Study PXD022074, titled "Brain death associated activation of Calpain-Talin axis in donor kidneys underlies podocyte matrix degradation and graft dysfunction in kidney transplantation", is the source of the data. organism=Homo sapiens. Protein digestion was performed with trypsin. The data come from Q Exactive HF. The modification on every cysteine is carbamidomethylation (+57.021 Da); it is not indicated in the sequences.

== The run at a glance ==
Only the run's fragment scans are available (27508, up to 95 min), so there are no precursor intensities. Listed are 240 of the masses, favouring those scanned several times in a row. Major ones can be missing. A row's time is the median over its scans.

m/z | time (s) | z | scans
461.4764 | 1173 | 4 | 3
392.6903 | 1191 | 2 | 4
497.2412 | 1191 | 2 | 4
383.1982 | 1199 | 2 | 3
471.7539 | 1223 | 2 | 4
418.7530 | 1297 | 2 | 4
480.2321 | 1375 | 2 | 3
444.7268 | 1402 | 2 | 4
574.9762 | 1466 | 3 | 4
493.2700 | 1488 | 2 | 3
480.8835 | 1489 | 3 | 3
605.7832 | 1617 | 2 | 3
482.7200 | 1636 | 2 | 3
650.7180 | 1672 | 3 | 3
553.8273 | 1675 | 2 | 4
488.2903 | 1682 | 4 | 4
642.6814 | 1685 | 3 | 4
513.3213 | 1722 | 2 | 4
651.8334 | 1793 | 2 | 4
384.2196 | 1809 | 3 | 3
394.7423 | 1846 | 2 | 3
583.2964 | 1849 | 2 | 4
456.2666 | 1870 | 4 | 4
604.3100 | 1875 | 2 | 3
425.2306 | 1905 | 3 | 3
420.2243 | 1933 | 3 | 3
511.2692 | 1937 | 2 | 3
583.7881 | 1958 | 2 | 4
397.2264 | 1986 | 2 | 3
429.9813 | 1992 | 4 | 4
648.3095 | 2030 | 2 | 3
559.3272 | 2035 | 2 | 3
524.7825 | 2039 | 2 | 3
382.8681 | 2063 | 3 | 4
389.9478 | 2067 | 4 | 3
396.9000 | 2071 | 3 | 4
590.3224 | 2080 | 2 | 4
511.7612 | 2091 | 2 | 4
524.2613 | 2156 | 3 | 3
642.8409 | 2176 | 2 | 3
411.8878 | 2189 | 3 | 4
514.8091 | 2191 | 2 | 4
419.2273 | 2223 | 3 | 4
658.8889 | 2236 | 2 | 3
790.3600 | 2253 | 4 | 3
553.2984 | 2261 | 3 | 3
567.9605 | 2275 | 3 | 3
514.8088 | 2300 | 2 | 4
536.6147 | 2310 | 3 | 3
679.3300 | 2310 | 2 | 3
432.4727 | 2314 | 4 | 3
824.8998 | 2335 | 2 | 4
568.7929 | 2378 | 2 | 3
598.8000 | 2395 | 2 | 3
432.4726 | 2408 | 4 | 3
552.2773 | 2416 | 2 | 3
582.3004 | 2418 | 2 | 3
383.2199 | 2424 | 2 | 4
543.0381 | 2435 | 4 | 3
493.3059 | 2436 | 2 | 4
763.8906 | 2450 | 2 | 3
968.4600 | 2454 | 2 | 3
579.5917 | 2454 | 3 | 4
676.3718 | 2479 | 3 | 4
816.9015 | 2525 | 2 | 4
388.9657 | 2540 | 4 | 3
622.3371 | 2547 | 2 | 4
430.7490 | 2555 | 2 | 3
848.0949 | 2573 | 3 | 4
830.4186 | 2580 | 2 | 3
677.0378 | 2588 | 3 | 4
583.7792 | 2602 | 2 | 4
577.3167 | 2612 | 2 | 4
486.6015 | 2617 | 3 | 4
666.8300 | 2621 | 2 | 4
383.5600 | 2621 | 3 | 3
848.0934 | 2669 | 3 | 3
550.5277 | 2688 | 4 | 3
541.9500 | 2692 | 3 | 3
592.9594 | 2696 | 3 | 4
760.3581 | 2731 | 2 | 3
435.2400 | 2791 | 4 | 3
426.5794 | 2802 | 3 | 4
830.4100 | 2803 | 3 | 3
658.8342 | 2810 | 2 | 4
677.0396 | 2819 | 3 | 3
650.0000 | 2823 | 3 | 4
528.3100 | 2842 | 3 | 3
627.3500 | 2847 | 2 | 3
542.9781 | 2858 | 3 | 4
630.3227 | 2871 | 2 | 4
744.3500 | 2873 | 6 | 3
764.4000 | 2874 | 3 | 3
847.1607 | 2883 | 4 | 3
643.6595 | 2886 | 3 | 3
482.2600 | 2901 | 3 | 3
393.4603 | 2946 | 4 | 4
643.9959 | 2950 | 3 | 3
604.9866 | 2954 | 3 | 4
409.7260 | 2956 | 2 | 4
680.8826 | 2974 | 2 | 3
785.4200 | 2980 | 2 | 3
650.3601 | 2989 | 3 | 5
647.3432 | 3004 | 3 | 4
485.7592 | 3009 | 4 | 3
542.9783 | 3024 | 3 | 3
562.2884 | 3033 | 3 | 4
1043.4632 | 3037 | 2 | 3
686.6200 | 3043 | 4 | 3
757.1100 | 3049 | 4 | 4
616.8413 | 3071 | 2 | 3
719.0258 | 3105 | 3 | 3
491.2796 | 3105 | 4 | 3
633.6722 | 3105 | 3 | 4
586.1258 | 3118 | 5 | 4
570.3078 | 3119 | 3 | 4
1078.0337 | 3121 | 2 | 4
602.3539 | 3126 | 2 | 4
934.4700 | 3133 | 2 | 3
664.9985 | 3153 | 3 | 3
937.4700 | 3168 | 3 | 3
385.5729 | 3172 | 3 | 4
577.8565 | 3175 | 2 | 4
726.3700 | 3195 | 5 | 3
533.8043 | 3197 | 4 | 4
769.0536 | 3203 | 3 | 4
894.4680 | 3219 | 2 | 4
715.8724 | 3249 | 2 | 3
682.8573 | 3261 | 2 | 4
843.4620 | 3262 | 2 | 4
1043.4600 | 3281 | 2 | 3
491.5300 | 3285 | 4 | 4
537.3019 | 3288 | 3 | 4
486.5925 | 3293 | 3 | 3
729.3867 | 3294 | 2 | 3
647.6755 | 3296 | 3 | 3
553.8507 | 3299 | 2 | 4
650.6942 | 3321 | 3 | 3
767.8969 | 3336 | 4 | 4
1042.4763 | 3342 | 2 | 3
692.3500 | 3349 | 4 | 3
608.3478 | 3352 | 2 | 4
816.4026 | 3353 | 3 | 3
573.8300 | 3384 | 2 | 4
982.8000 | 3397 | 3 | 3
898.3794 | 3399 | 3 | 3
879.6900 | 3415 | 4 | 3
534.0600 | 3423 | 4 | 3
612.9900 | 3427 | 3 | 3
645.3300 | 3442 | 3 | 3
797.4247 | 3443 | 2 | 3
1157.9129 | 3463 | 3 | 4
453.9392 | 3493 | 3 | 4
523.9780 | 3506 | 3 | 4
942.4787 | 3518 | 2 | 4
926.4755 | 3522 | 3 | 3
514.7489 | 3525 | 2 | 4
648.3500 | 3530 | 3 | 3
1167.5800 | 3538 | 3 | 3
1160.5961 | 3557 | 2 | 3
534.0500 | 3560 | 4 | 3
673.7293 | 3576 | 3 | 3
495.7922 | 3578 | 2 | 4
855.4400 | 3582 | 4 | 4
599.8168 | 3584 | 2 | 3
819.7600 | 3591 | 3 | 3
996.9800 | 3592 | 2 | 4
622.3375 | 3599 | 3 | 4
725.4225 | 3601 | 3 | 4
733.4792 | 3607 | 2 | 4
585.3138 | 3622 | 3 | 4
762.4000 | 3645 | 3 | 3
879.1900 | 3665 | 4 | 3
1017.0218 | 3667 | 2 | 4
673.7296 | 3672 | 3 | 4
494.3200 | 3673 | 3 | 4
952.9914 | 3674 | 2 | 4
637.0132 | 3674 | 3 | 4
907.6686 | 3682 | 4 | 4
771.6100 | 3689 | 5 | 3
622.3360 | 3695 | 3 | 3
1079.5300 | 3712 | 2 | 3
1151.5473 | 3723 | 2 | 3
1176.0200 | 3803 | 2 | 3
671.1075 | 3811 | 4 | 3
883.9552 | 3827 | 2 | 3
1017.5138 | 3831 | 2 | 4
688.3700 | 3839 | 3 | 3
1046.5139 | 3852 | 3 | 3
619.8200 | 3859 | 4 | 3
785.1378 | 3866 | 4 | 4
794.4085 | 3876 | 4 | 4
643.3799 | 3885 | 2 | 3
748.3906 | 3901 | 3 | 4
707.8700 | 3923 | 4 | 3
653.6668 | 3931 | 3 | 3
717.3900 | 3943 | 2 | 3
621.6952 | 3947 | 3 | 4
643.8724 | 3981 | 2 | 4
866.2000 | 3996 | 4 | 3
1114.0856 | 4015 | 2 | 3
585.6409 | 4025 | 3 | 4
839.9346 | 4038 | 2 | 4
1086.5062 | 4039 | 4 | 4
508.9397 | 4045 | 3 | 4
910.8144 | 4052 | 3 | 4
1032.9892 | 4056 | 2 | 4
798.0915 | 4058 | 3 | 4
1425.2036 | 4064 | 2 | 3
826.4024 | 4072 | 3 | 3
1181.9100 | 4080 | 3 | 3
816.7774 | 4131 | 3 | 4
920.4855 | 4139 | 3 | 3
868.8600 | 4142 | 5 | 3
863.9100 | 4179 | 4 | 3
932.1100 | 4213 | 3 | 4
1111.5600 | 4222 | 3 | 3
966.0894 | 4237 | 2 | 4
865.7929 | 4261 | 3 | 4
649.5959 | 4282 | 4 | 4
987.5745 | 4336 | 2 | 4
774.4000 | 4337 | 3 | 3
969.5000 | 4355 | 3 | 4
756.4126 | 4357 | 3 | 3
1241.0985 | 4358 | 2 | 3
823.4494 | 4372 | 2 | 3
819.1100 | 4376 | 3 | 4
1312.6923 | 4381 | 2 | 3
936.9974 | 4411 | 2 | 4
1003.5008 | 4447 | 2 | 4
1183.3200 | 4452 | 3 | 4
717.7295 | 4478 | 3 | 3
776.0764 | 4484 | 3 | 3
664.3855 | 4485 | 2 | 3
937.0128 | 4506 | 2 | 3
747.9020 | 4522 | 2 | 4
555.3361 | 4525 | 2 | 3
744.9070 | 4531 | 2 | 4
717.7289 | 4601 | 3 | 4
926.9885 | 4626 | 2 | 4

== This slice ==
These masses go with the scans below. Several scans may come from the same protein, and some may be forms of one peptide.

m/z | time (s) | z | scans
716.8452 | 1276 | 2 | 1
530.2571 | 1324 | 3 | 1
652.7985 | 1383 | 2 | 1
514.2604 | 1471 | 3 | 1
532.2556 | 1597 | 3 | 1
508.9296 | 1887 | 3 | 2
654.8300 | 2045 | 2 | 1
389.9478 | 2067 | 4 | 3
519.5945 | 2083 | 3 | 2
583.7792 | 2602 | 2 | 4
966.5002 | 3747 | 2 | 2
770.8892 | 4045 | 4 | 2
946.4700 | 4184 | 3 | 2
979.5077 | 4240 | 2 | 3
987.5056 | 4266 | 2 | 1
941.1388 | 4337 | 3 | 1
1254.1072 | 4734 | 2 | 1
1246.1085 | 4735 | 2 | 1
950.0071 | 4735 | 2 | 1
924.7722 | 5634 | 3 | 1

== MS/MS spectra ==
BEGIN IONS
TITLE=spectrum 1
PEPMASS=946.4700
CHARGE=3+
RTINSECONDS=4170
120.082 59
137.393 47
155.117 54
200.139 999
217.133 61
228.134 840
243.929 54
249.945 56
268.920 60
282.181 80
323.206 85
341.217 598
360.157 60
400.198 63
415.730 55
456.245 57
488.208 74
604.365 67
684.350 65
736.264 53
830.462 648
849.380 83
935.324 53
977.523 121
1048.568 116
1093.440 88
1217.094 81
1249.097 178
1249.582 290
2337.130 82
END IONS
Proposed peptides:
- NLIPFDQM(ox)TIEDLNEAFPETKLDK (90%)
Source protein: ATP synthase peripheral stalk subunit d, mitochondrial (ATP5PD, O75947)
Fragment ions: 120.082 is imm F, 200.139 is a2, 228.134 is b2, 323.206 is b3-H2O, 341.217 is b3, 360.157 is int. PFD, 415.730 is y7 2+, 456.245 is int. PETK, 604.365 is y5, 684.350 is int. PETKLD, 830.462 is y7, 977.523 is y8, 1048.568 is y9, 1217.094 is y21-CH4SO 2+, 1249.097 is y21 2+

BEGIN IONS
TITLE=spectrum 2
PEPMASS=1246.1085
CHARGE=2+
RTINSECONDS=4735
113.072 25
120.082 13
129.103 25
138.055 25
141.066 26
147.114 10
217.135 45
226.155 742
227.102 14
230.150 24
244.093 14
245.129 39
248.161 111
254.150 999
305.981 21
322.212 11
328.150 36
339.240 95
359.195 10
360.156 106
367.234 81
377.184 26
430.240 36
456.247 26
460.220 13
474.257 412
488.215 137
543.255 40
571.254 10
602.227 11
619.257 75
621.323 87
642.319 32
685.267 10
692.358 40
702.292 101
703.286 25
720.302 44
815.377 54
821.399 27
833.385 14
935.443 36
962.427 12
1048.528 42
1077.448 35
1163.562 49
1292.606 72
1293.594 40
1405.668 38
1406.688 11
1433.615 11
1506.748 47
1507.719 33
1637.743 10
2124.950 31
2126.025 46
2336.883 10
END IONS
Proposed peptides:
- (+26)-NLIPFDQMTIEDLNEAFPETK (85%)
Source protein: ATP synthase peripheral stalk subunit d, mitochondrial (ATP5PD, O75947)
Fragment ions: 113.072 is a1, 120.082 is imm F, 129.103 is y1-H2O, 141.066 is b1, 147.114 is y1, 217.135 is int. PF-CO, 226.155 is a2, 227.102 is int. PE, 230.150 is y2-H2O, 244.093 is int. DQ, 245.129 is int. PF, 248.161 is y2, 254.150 is b2, 328.150 is int. PET, 339.240 is a3, 359.195 is y3-H2O, 360.156 is int. PFD, 367.234 is b3, 456.247 is y4-H2O, 474.257 is y4, 488.215 is int. PFDQ, 619.257 is int. PFDQM, 621.323 is y5, 692.358 is y6, 720.302 is int. PFDQMT, 821.399 is y7, 935.443 is y8, 1048.528 is y9, 1163.562 is y10, 1292.606 is y11, 1405.668 is y12, 1506.748 is y13, 1637.743 is y14, 2124.950 is y18

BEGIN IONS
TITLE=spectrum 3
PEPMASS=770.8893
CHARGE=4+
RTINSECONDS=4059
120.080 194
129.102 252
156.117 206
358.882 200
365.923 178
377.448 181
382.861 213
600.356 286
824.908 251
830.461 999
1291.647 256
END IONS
Proposed peptides:
- MKNLIPFDQMTIEDLNEAFPETKLDK (60%)
Source protein: ATP synthase peripheral stalk subunit d, mitochondrial (ATP5PD, O75947), if the peptide is right
Fragment ions: 120.080 is imm F, 129.102 is y1-H2O, 600.356 is b5, 824.908 is y14 2+, 830.461 is y7, 1291.647 is y11

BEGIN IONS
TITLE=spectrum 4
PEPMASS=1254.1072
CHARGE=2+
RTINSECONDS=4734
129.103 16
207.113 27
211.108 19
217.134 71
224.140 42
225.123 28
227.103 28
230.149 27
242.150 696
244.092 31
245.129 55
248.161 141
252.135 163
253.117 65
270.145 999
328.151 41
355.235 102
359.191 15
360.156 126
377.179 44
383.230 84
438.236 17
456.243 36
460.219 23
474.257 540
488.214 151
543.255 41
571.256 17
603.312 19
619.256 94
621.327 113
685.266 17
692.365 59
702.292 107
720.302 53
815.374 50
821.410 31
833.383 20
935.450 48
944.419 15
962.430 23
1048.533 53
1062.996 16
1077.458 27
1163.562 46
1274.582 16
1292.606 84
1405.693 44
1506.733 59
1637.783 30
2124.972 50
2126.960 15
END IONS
Compared with scan 2, the neutral mass is about 16.00 Da heavier. The peaks in common include that scan's y7, y8, y9, y10, y11, y12, y13 and y18. Moved by the same mass: that scan's b2 to 270.145, b3 to 383.230.
Proposed peptides:
- (ac)-NLIPFDQMTIEDLNEAFPETK (80%)
Source protein: ATP synthase peripheral stalk subunit d, mitochondrial (ATP5PD, O75947), if the peptide is right
Fragment ions: 129.103 is y1-H2O, 217.134 is int. PF-CO, 227.103 is int. PE, 230.149 is y2-H2O, 242.150 is a2, 244.092 is int. DQ, 245.129 is int. PF, 248.161 is y2, 252.135 is b2-H2O, 253.117 is b2-NH3, 270.145 is b2, 328.151 is int. PET, 355.235 is a3, 359.191 is y3-H2O, 360.156 is int. PFD, 383.230 is b3, 456.243 is y4-H2O, 474.257 is y4, 488.214 is int. PFDQ, 603.312 is y5-H2O, 619.256 is int. PFDQM, 621.327 is y5, 692.365 is y6, 720.302 is int. PFDQMT, 821.410 is y7, 935.450 is y8, 1048.533 is y9, 1062.996 is y18 2+, 1163.562 is y10, 1274.582 is y11-H2O, 1292.606 is y11, 1405.693 is y12, 1506.733 is y13, 1637.783 is y14, 2124.972 is y18

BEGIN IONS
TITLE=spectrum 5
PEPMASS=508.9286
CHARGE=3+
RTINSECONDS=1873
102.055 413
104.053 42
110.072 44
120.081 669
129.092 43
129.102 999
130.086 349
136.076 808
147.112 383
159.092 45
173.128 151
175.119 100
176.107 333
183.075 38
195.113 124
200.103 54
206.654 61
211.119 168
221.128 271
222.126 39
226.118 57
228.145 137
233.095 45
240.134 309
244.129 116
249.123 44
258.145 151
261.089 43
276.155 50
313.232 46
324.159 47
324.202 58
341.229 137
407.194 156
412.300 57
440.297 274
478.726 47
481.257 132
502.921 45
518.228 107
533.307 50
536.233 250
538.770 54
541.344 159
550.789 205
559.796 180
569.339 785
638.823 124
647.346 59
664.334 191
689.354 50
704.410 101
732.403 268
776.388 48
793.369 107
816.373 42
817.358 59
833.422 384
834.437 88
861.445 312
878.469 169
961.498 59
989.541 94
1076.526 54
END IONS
Proposed peptides:
- ARIVEYEKEMEK (99%)
Source protein: ATP synthase peripheral stalk subunit d, mitochondrial (ATP5PD, O75947)
Fragment ions: 102.055 is imm E, 104.053 is imm M, 129.102 is y1-H2O, 130.086 is y1-NH3, 136.076 is imm Y, 147.112 is y1, 211.119 is b2-NH3, 228.145 is b2, 233.095 is int. EM-CO, 258.145 is y2-H2O, 261.089 is int. EM, 276.155 is y2, 313.232 is a3, 324.159 is y5-NH3 2+, 324.202 is b3-NH3, 341.229 is b3, 407.194 is y3, 412.300 is a4, 440.297 is b4, 478.726 is y7 2+, 502.921 is precursor-H2O 3+, 518.228 is y4-H2O, 536.233 is y4, 541.344 is a5, 550.789 is b9-H2O 2+, 559.796 is b9 2+, 569.339 is b5, 664.334 is y5, 704.410 is a6, 732.403 is b6, 793.369 is y6, 861.445 is b7, 989.541 is b8

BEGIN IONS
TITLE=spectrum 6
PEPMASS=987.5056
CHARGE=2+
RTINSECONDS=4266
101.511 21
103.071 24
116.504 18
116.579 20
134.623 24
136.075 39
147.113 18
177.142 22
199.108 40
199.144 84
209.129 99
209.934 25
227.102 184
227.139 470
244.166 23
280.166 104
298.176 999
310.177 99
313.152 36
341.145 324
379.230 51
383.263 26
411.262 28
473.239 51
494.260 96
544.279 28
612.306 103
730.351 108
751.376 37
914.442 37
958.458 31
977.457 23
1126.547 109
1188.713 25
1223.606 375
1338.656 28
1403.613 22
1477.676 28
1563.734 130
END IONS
Proposed peptides:
- (ac)-LAALPENPPAIDWAYYK (85%)
Source protein: ATP synthase peripheral stalk subunit d, mitochondrial (ATP5PD, O75947)
Fragment ions: 136.075 is imm Y, 147.113 is y1, 199.108 is int. PE-CO, 199.144 is a2, 209.129 is b2-H2O, 227.102 is int. PE, 227.139 is b2, 280.166 is b3-H2O, 298.176 is b3, 310.177 is y2, 341.145 is int. PEN, 379.230 is int. PPAI, 383.263 is a4, 411.262 is b4, 473.239 is y3, 494.260 is int. PPAID, 544.279 is y4, 612.306 is y10 2+, 730.351 is y5, 958.458 is y7, 1126.547 is y9, 1223.606 is y10, 1563.734 is y13

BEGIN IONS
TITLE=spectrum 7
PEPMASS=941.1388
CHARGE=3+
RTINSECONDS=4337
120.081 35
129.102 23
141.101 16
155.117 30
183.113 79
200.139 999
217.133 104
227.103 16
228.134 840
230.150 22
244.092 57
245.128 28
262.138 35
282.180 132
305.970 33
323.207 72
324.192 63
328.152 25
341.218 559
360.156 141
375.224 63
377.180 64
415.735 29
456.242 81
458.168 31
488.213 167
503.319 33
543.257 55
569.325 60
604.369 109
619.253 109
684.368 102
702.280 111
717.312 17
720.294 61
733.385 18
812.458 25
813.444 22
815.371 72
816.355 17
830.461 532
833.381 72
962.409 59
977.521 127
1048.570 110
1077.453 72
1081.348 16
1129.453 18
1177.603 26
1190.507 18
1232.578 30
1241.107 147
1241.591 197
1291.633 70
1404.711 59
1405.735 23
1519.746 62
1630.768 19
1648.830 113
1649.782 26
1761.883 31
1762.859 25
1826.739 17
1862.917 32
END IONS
Against scan 1, this peptide measures about 15.99 Da lighter. Recurring here: scan 1's b2, b3, y5, y7, y7 2+, y8 and y9. Shifted by that mass, divided by the ion's charge: that scan's y21 2+ to 1241.107.
Proposed peptides:
- NLIPFDQMTIEDLNEAFPETKLDK (99%)
Source protein: ATP synthase peripheral stalk subunit d, mitochondrial (ATP5PD, O75947)
Fragment ions: 120.081 is imm F, 129.102 is y1-H2O, 200.139 is a2, 217.133 is int. PF-CO, 227.103 is int. PE, 228.134 is b2, 230.150 is int. TK, 244.092 is int. DQ, 245.128 is int. PF, 262.138 is y2, 323.207 is b3-H2O, 324.192 is b3-NH3, 328.152 is int. PET, 341.218 is b3, 360.156 is int. PFD, 375.224 is y3, 415.735 is y7 2+, 456.242 is int. PETK, 488.213 is int. PFDQ, 503.319 is y4, 569.325 is int. PETKL, 604.369 is y5, 619.253 is int. PFDQM, 812.458 is y7-H2O, 813.444 is y7-NH3, 830.461 is y7, 977.521 is y8, 1048.570 is y9, 1177.603 is y10, 1232.578 is y21-NH3 2+, 1241.107 is y21 2+, 1291.633 is y11, 1404.711 is y12, 1519.746 is y13, 1630.768 is y14-H2O, 1648.830 is y14, 1761.883 is y15, 1862.917 is y16

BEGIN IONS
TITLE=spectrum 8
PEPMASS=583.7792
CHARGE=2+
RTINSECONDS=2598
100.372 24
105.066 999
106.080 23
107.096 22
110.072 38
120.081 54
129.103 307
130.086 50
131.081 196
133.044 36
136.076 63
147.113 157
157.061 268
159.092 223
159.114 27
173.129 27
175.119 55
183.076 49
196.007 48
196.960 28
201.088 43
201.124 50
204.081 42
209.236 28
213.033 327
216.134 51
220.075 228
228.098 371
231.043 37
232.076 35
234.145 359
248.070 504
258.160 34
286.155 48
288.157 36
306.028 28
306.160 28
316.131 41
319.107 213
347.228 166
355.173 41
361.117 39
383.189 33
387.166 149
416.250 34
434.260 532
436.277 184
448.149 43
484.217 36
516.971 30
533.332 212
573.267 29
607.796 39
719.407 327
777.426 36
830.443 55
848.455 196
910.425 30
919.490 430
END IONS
Proposed peptides:
- SCAEWVSLSK (99%)
Source protein: ATP synthase peripheral stalk subunit d, mitochondrial (ATP5PD, O75947)
Fragment ions: 129.103 is y1-H2O, 130.086 is y1-NH3, 133.044 is imm C(cam), 147.113 is y1, 159.092 is imm W, 173.129 is int. SL-CO, 183.076 is int. AE-H2O, 201.088 is int. AE, 201.124 is int. SL, 204.081 is int. CA-CO, 216.134 is y2-H2O, 220.075 is a2, 232.076 is int. CA, 234.145 is y2, 248.070 is b2, 258.160 is y5-H2O 2+, 286.155 is int. WV, 288.157 is int. SLS, 316.131 is int. EW, 319.107 is b3, 347.228 is y3, 361.117 is int. CAE, 387.166 is int. AEW, 416.250 is y4-H2O, 434.260 is y4, 448.149 is b4, 533.332 is y5, 719.407 is y6, 830.443 is y7-H2O, 848.455 is y7, 919.490 is y8

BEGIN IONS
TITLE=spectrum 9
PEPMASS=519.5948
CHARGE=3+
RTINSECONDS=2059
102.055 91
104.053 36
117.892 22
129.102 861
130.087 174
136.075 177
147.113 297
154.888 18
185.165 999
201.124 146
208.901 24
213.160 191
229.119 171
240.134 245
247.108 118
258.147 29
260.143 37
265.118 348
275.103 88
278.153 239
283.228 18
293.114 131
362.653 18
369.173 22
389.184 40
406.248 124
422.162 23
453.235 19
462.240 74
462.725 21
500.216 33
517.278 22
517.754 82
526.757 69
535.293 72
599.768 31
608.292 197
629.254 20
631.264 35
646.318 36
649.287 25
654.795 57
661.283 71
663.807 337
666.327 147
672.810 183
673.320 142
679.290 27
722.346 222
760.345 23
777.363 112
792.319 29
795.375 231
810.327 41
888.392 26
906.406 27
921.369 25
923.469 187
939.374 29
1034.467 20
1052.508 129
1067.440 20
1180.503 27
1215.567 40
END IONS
Proposed peptides:
- IVEYEKEMEKMK (99%)
Source protein: ATP synthase peripheral stalk subunit d, mitochondrial (ATP5PD, O75947)
Fragment ions: 102.055 is imm E, 104.053 is imm M, 129.102 is y1-H2O, 130.087 is y1-NH3, 136.075 is imm Y, 147.113 is y1, 185.165 is a2, 201.124 is int. VE-CO, 213.160 is b2, 229.119 is int. VE, 260.143 is y2-H2O, 265.118 is int. EY-CO, 275.103 is int. EY-H2O, 278.153 is y2, 293.114 is int. EY, 389.184 is y6-H2O 2+, 406.248 is y3, 453.235 is y7-H2O 2+, 462.240 is y7 2+, 517.278 is y4-H2O, 517.754 is y8-H2O 2+, 526.757 is y8 2+, 535.293 is y4, 608.292 is y9 2+, 663.807 is y10-H2O 2+, 666.327 is y5, 672.810 is y10 2+, 722.346 is y11 2+, 777.363 is y6-H2O, 795.375 is y6, 923.469 is y7, 1052.508 is y8, 1215.567 is y9

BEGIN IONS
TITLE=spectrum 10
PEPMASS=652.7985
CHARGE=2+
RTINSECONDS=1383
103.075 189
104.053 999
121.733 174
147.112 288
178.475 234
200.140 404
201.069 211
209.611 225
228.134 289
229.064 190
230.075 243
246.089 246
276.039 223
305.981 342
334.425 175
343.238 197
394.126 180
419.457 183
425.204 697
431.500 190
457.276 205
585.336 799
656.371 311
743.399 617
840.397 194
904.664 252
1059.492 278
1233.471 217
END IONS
Proposed peptides:
- MNDSNSAGAGGPVK (99%)
Source protein: Ras-related protein Rab-8B (RAB8B, Q92930)
Fragment ions: 104.053 is imm M, 147.112 is y1, 229.064 is b2-NH3, 230.075 is int. ND, 246.089 is b2, 343.238 is y3, 457.276 is y5, 585.336 is y7, 656.371 is y8, 743.399 is y9, 1059.492 is y12

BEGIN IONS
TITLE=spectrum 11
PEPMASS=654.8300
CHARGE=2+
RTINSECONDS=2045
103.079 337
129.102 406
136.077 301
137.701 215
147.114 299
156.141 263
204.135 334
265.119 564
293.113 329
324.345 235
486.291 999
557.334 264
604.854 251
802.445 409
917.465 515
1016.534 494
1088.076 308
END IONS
Proposed peptides:
- EYVDLEREAGK (85%)
Source protein: Core-binding factor subunit beta (CBFB, Q13951)
Fragment ions: 129.102 is y1-H2O, 136.077 is imm Y, 147.114 is y1, 204.135 is y2, 265.119 is a2, 293.113 is b2, 802.445 is y7, 917.465 is y8, 1016.534 is y9

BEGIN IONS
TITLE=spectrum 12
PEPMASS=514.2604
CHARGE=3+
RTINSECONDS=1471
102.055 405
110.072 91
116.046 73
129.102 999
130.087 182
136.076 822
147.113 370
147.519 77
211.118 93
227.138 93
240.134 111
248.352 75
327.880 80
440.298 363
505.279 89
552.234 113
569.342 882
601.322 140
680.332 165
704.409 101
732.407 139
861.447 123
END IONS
Compared with scan 5, the neutral mass is about 16.00 Da heavier. Shared peaks include scan 5's b4, b5, b6, b7 and y1. Shifted by that mass: that scan's y4 to 552.234, y5 to 680.332.
Proposed peptides:
- ARIVEYEKEM(ox)EK (99%)
Source protein: ATP synthase peripheral stalk subunit d, mitochondrial (ATP5PD, O75947)
Fragment ions: 102.055 is imm E, 129.102 is y1-H2O, 130.087 is y1-NH3, 136.076 is imm Y, 147.113 is y1, 211.118 is b2-NH3, 440.298 is b4, 552.234 is y4, 569.342 is b5, 680.332 is y5, 704.409 is a6, 732.407 is b6, 861.447 is b7

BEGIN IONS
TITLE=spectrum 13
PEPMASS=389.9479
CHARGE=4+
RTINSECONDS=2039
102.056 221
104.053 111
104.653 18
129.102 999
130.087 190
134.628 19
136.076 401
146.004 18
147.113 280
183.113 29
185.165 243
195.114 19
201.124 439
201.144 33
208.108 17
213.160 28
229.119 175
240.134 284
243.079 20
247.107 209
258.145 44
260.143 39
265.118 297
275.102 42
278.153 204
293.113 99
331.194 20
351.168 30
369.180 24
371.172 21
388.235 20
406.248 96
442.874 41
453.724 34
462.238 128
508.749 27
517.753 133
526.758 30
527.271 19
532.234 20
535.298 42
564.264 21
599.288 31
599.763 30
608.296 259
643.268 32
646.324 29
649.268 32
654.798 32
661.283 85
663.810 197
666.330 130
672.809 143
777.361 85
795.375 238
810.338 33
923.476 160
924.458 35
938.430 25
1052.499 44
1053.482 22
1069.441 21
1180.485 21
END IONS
Same neutral mass as scan 9, at another charge and at about the same time. Shared peaks include that scan's y5, y6, y7, y7 2+, y8, y8 2+, y9 2+ and y10 2+.
Proposed peptides:
- IVEYEKEMEKMK (99%)
Source protein: ATP synthase peripheral stalk subunit d, mitochondrial (ATP5PD, O75947)
Fragment ions: 102.056 is imm E, 104.053 is imm M, 129.102 is y1-H2O, 130.087 is y1-NH3, 136.076 is imm Y, 147.113 is y1, 185.165 is a2, 195.114 is y3-NH3 2+, 201.124 is int. VE-CO, 213.160 is b2, 229.119 is int. VE, 240.134 is int. EK-H2O, 258.145 is int. EK, 260.143 is y2-H2O, 265.118 is int. EY-CO, 275.102 is int. EY-H2O, 278.153 is y2, 293.113 is int. EY, 388.235 is y3-H2O, 406.248 is y3, 453.724 is y7-NH3 2+, 462.238 is y7 2+, 517.753 is y8-H2O 2+, 526.758 is y8 2+, 535.298 is y4, 599.288 is y9-H2O 2+, 608.296 is y9 2+, 663.810 is y10-H2O 2+, 666.330 is y5, 672.809 is y10 2+, 777.361 is y6-H2O, 795.375 is y6, 923.476 is y7, 1052.499 is y8

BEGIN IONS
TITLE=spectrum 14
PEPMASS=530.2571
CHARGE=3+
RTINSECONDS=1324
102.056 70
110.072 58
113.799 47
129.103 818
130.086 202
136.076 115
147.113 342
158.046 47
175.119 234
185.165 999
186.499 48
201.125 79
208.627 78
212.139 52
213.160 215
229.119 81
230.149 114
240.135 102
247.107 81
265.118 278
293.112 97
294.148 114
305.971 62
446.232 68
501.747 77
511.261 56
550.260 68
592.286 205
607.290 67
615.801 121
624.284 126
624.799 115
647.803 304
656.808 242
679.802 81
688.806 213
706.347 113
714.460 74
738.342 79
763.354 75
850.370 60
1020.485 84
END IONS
Against scan 9, this peptide measures about 31.99 Da heavier. Shared peaks include that scan's b2 and y1. Moved by the same mass, divided by the ion's charge: scan 9's y9 2+ to 624.284, y10 2+ to 688.806, y11 2+ to 738.342.
Proposed peptides:
- IVEYEKEM(ox)EKM(ox)K (99%)
Source protein: ATP synthase peripheral stalk subunit d, mitochondrial (ATP5PD, O75947)
Fragment ions: 102.056 is imm E, 129.103 is y1-H2O, 130.086 is y1-NH3, 136.076 is imm Y, 147.113 is y1, 185.165 is a2, 201.125 is int. VE-CO, 213.160 is b2, 229.119 is int. VE, 230.149 is y2-CH4SO, 265.118 is int. EY-CO, 293.112 is int. EY, 294.148 is y2, 446.232 is b7 2+, 592.286 is y9-CH4SO 2+, 624.284 is y9 2+, 656.808 is y10-CH4SO 2+, 679.802 is y10-H2O 2+, 688.806 is y10 2+, 738.342 is y11 2+

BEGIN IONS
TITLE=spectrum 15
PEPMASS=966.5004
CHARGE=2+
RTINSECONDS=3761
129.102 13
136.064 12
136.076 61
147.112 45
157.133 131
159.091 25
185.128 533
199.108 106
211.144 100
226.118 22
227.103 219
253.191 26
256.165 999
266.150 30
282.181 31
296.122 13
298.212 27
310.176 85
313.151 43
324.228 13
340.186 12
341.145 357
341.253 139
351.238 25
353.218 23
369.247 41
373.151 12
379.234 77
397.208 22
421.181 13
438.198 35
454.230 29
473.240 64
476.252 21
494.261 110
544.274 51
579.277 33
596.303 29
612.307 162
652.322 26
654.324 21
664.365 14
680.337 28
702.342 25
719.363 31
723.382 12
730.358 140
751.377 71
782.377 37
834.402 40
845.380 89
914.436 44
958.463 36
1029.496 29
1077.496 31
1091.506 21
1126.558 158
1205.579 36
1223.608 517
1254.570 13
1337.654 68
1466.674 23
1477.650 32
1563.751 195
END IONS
Relative to scan 6, the neutral mass is about 42.01 Da lighter. Shared peaks include that scan's y3, y4, y5, y7, y9, y10, y10 2+ and y13. Shifted by that mass: that scan's b2 to 185.128, b3 to 256.165, b4 to 369.247.
Proposed peptides:
- LAALPENPPAIDWAYYK (99%)
Source protein: ATP synthase peripheral stalk subunit d, mitochondrial (ATP5PD, O75947)
Fragment ions: 129.102 is y1-H2O, 136.076 is imm Y, 147.112 is y1, 157.133 is a2, 159.091 is imm W, 185.128 is b2, 199.108 is int. PE-CO, 211.144 is int. LP, 227.103 is int. PE, 256.165 is b3, 266.150 is int. PPA, 282.181 is int. ALP, 310.176 is y2, 340.186 is int. LPE, 341.145 is int. PEN, 341.253 is a4, 351.238 is b4-H2O, 353.218 is int. AALP, 369.247 is b4, 373.151 is int. DWA, 379.234 is int. PPAI, 397.208 is int. PAID, 438.198 is int. PENP, 454.230 is int. LPEN, 473.240 is y3, 494.261 is int. PPAID, 544.274 is y4, 612.307 is y10 2+, 654.324 is int. PAIDWA, 680.337 is int. PPAIDW, 730.358 is y5, 782.377 is y13 2+, 845.380 is y6, 958.463 is y7, 1029.496 is y8, 1126.558 is y9, 1223.608 is y10, 1337.654 is y11, 1466.674 is y12, 1563.751 is y13

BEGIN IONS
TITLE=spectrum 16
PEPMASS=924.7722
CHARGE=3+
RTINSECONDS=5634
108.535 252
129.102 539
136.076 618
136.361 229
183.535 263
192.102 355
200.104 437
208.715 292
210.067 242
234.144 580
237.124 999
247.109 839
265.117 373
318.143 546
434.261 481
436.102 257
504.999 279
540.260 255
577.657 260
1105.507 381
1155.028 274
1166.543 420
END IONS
Proposed peptides:
- YTAQVDAEEKEDVKSCAEWVSLSK (90%)
Source protein: ATP synthase peripheral stalk subunit d, mitochondrial (ATP5PD, O75947)
Fragment ions: 129.102 is y1-H2O, 136.076 is imm Y, 200.104 is int. AQ, 234.144 is y2, 237.124 is a2, 247.109 is b2-H2O, 265.117 is b2, 318.143 is b3-H2O, 434.261 is y4, 540.260 is y9 2+, 1105.507 is y19 2+, 1155.028 is y20 2+, 1166.543 is y10

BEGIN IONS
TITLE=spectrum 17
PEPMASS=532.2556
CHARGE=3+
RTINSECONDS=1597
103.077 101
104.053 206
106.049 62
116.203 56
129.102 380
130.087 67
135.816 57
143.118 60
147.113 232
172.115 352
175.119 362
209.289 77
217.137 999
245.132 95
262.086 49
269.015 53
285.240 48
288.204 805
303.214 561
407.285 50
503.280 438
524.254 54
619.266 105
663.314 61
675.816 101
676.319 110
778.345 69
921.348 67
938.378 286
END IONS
Proposed peptides:
- MILGNKCDMNDKR (99%)
Source protein: Ras-related protein Rab-8B (RAB8B, Q92930)
Fragment ions: 104.053 is imm M, 175.119 is y1, 217.137 is a2, 245.132 is b2, 303.214 is y2, 619.266 is y10 2+, 663.314 is y5, 675.816 is y11 2+, 676.319 is y11 2+ isotope, 778.345 is y6, 921.348 is y7-NH3, 938.378 is y7

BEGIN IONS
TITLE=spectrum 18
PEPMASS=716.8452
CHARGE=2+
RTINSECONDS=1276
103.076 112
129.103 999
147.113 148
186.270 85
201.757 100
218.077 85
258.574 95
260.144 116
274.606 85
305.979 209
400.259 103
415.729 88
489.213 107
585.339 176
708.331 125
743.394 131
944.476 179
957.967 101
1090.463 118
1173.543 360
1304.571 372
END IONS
Against scan 10, the neutral mass is about 128.09 Da heavier. The peaks in common include scan 10's y1, y7 and y9.
Proposed peptides:
- KMNDSNSAGAGGPVK (99%)
Source protein: Ras-related protein Rab-8B (RAB8B, Q92930)
Fragment ions: 129.103 is y1-H2O, 147.113 is y1, 260.144 is b2, 400.259 is y4, 489.213 is b4, 585.339 is y7, 708.331 is precursor-NH3 2+, 743.394 is y9, 944.476 is y11, 1090.463 is b12, 1173.543 is y13, 1304.571 is y14

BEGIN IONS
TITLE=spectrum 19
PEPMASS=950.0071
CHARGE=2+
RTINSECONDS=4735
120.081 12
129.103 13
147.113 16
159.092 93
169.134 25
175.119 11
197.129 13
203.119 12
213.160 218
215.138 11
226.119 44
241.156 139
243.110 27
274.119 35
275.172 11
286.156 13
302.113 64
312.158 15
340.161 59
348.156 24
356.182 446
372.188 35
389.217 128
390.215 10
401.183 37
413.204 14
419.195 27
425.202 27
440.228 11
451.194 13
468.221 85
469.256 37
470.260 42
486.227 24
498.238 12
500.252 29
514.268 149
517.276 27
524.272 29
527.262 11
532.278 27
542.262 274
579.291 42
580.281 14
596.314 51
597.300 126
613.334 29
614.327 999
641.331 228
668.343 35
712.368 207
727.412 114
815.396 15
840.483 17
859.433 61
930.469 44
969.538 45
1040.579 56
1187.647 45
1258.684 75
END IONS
Proposed peptides:
- (+26)-TIDWVAFAEIIPQNQK (90%)
Source protein: ATP synthase peripheral stalk subunit d, mitochondrial (ATP5PD, O75947)
Fragment ions: 120.081 is imm F, 129.103 is y1-H2O, 147.113 is y1, 159.092 is imm W, 213.160 is a2, 226.119 is int. PQ, 241.156 is b2, 243.110 is int. QN, 274.119 is int. DW-CO, 275.172 is y2, 286.156 is int. WV, 302.113 is int. DW, 340.161 is int. PQN, 348.156 is int. FAE, 356.182 is b3, 372.188 is y3-NH3, 389.217 is y3, 401.183 is int. DWV, 419.195 is int. AFAE, 468.221 is int. PQNQ, 500.252 is y4-NH3, 514.268 is a4, 517.276 is y4, 542.262 is b4, 597.300 is y5-NH3, 613.334 is a5, 614.327 is y5, 641.331 is b5, 712.368 is b6, 727.412 is y6, 859.433 is b7, 930.469 is b8, 969.538 is y8, 1040.579 is y9, 1187.647 is y10, 1258.684 is y11

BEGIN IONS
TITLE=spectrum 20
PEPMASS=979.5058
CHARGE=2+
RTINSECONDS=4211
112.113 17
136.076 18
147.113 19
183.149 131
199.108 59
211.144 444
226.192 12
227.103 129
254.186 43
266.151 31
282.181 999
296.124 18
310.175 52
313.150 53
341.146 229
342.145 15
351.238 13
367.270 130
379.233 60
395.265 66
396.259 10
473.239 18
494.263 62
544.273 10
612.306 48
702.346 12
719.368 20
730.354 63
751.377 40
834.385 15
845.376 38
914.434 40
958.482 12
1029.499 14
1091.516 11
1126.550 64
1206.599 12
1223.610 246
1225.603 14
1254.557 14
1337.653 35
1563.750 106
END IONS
Relative to scan 15, this peptide measures about 26.01 Da heavier. Shared peaks include that scan's y5, y6, y8, y9, y10, y10 2+, y11 and y13. Moved by the same mass: that scan's b2 to 211.144, b3 to 282.181, b4 to 395.265.
Proposed peptides:
- (+26)-LAALPENPPAIDWAYYK (90%)
Source protein: ATP synthase peripheral stalk subunit d, mitochondrial (ATP5PD, O75947)
Fragment ions: 112.113 is a1, 136.076 is imm Y, 147.113 is y1, 183.149 is a2, 199.108 is int. PE-CO, 211.144 is b2, 227.103 is int. PE, 254.186 is a3, 266.151 is int. PPA, 282.181 is b3, 310.175 is y2, 341.146 is int. PEN, 367.270 is a4, 379.233 is int. PPAI, 395.265 is b4, 473.239 is y3, 494.263 is int. PPAID, 544.273 is y4, 612.306 is y10 2+, 730.354 is y5, 845.376 is y6, 1029.499 is y8, 1126.550 is y9, 1223.610 is y10, 1337.653 is y11, 1563.750 is y13

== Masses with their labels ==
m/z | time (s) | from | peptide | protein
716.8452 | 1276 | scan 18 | KMNDSNSAGAGGPVK | RAB8B
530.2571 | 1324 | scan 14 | IVEYEKEM(ox)EKM(ox)K | ATP5PD
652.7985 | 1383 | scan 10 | MNDSNSAGAGGPVK | RAB8B
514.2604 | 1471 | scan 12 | ARIVEYEKEM(ox)EK | ATP5PD
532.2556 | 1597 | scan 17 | MILGNKCDMNDKR | RAB8B
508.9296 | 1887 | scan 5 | ARIVEYEKEMEK | ATP5PD
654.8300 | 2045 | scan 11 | EYVDLEREAGK | CBFB
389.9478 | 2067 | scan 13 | IVEYEKEMEKMK | ATP5PD
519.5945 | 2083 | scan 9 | IVEYEKEMEKMK | ATP5PD
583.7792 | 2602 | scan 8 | SCAEWVSLSK | ATP5PD
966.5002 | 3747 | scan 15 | LAALPENPPAIDWAYYK | ATP5PD
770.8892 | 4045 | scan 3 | MKNLIPFDQMTIEDLNEAFPETKLDK (uncertain) | ATP5PD, if the peptide is right
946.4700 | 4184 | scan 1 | NLIPFDQM(ox)TIEDLNEAFPETKLDK | ATP5PD
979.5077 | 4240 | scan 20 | (+26)-LAALPENPPAIDWAYYK | ATP5PD
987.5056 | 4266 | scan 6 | (ac)-LAALPENPPAIDWAYYK | ATP5PD
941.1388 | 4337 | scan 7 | NLIPFDQMTIEDLNEAFPETKLDK | ATP5PD
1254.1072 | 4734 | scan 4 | (ac)-NLIPFDQMTIEDLNEAFPETK (uncertain) | ATP5PD, if the peptide is right
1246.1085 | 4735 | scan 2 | (+26)-NLIPFDQMTIEDLNEAFPETK | ATP5PD
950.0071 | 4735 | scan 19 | (+26)-TIDWVAFAEIIPQNQK | ATP5PD
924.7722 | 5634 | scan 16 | YTAQVDAEEKEDVKSCAEWVSLSK | ATP5PD

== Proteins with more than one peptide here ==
- Scans 1, 2, 5, 6, 7, 8, 9, 12, 13, 14, 15, 16, 19 and 20: 8 peptides of ATP synthase peripheral stalk subunit d, mitochondrial (ATP5PD, O75947). These scans cover residues 10-25, 42-58 and 86-147 of its 161 residues. Scans 3 and 4 may belong here too.
- Scans 10, 17 and 18: 3 peptides of Ras-related protein Rab-8B (RAB8B, Q92930). These scans cover residues 117-129 and 176-190 of its 207 residues.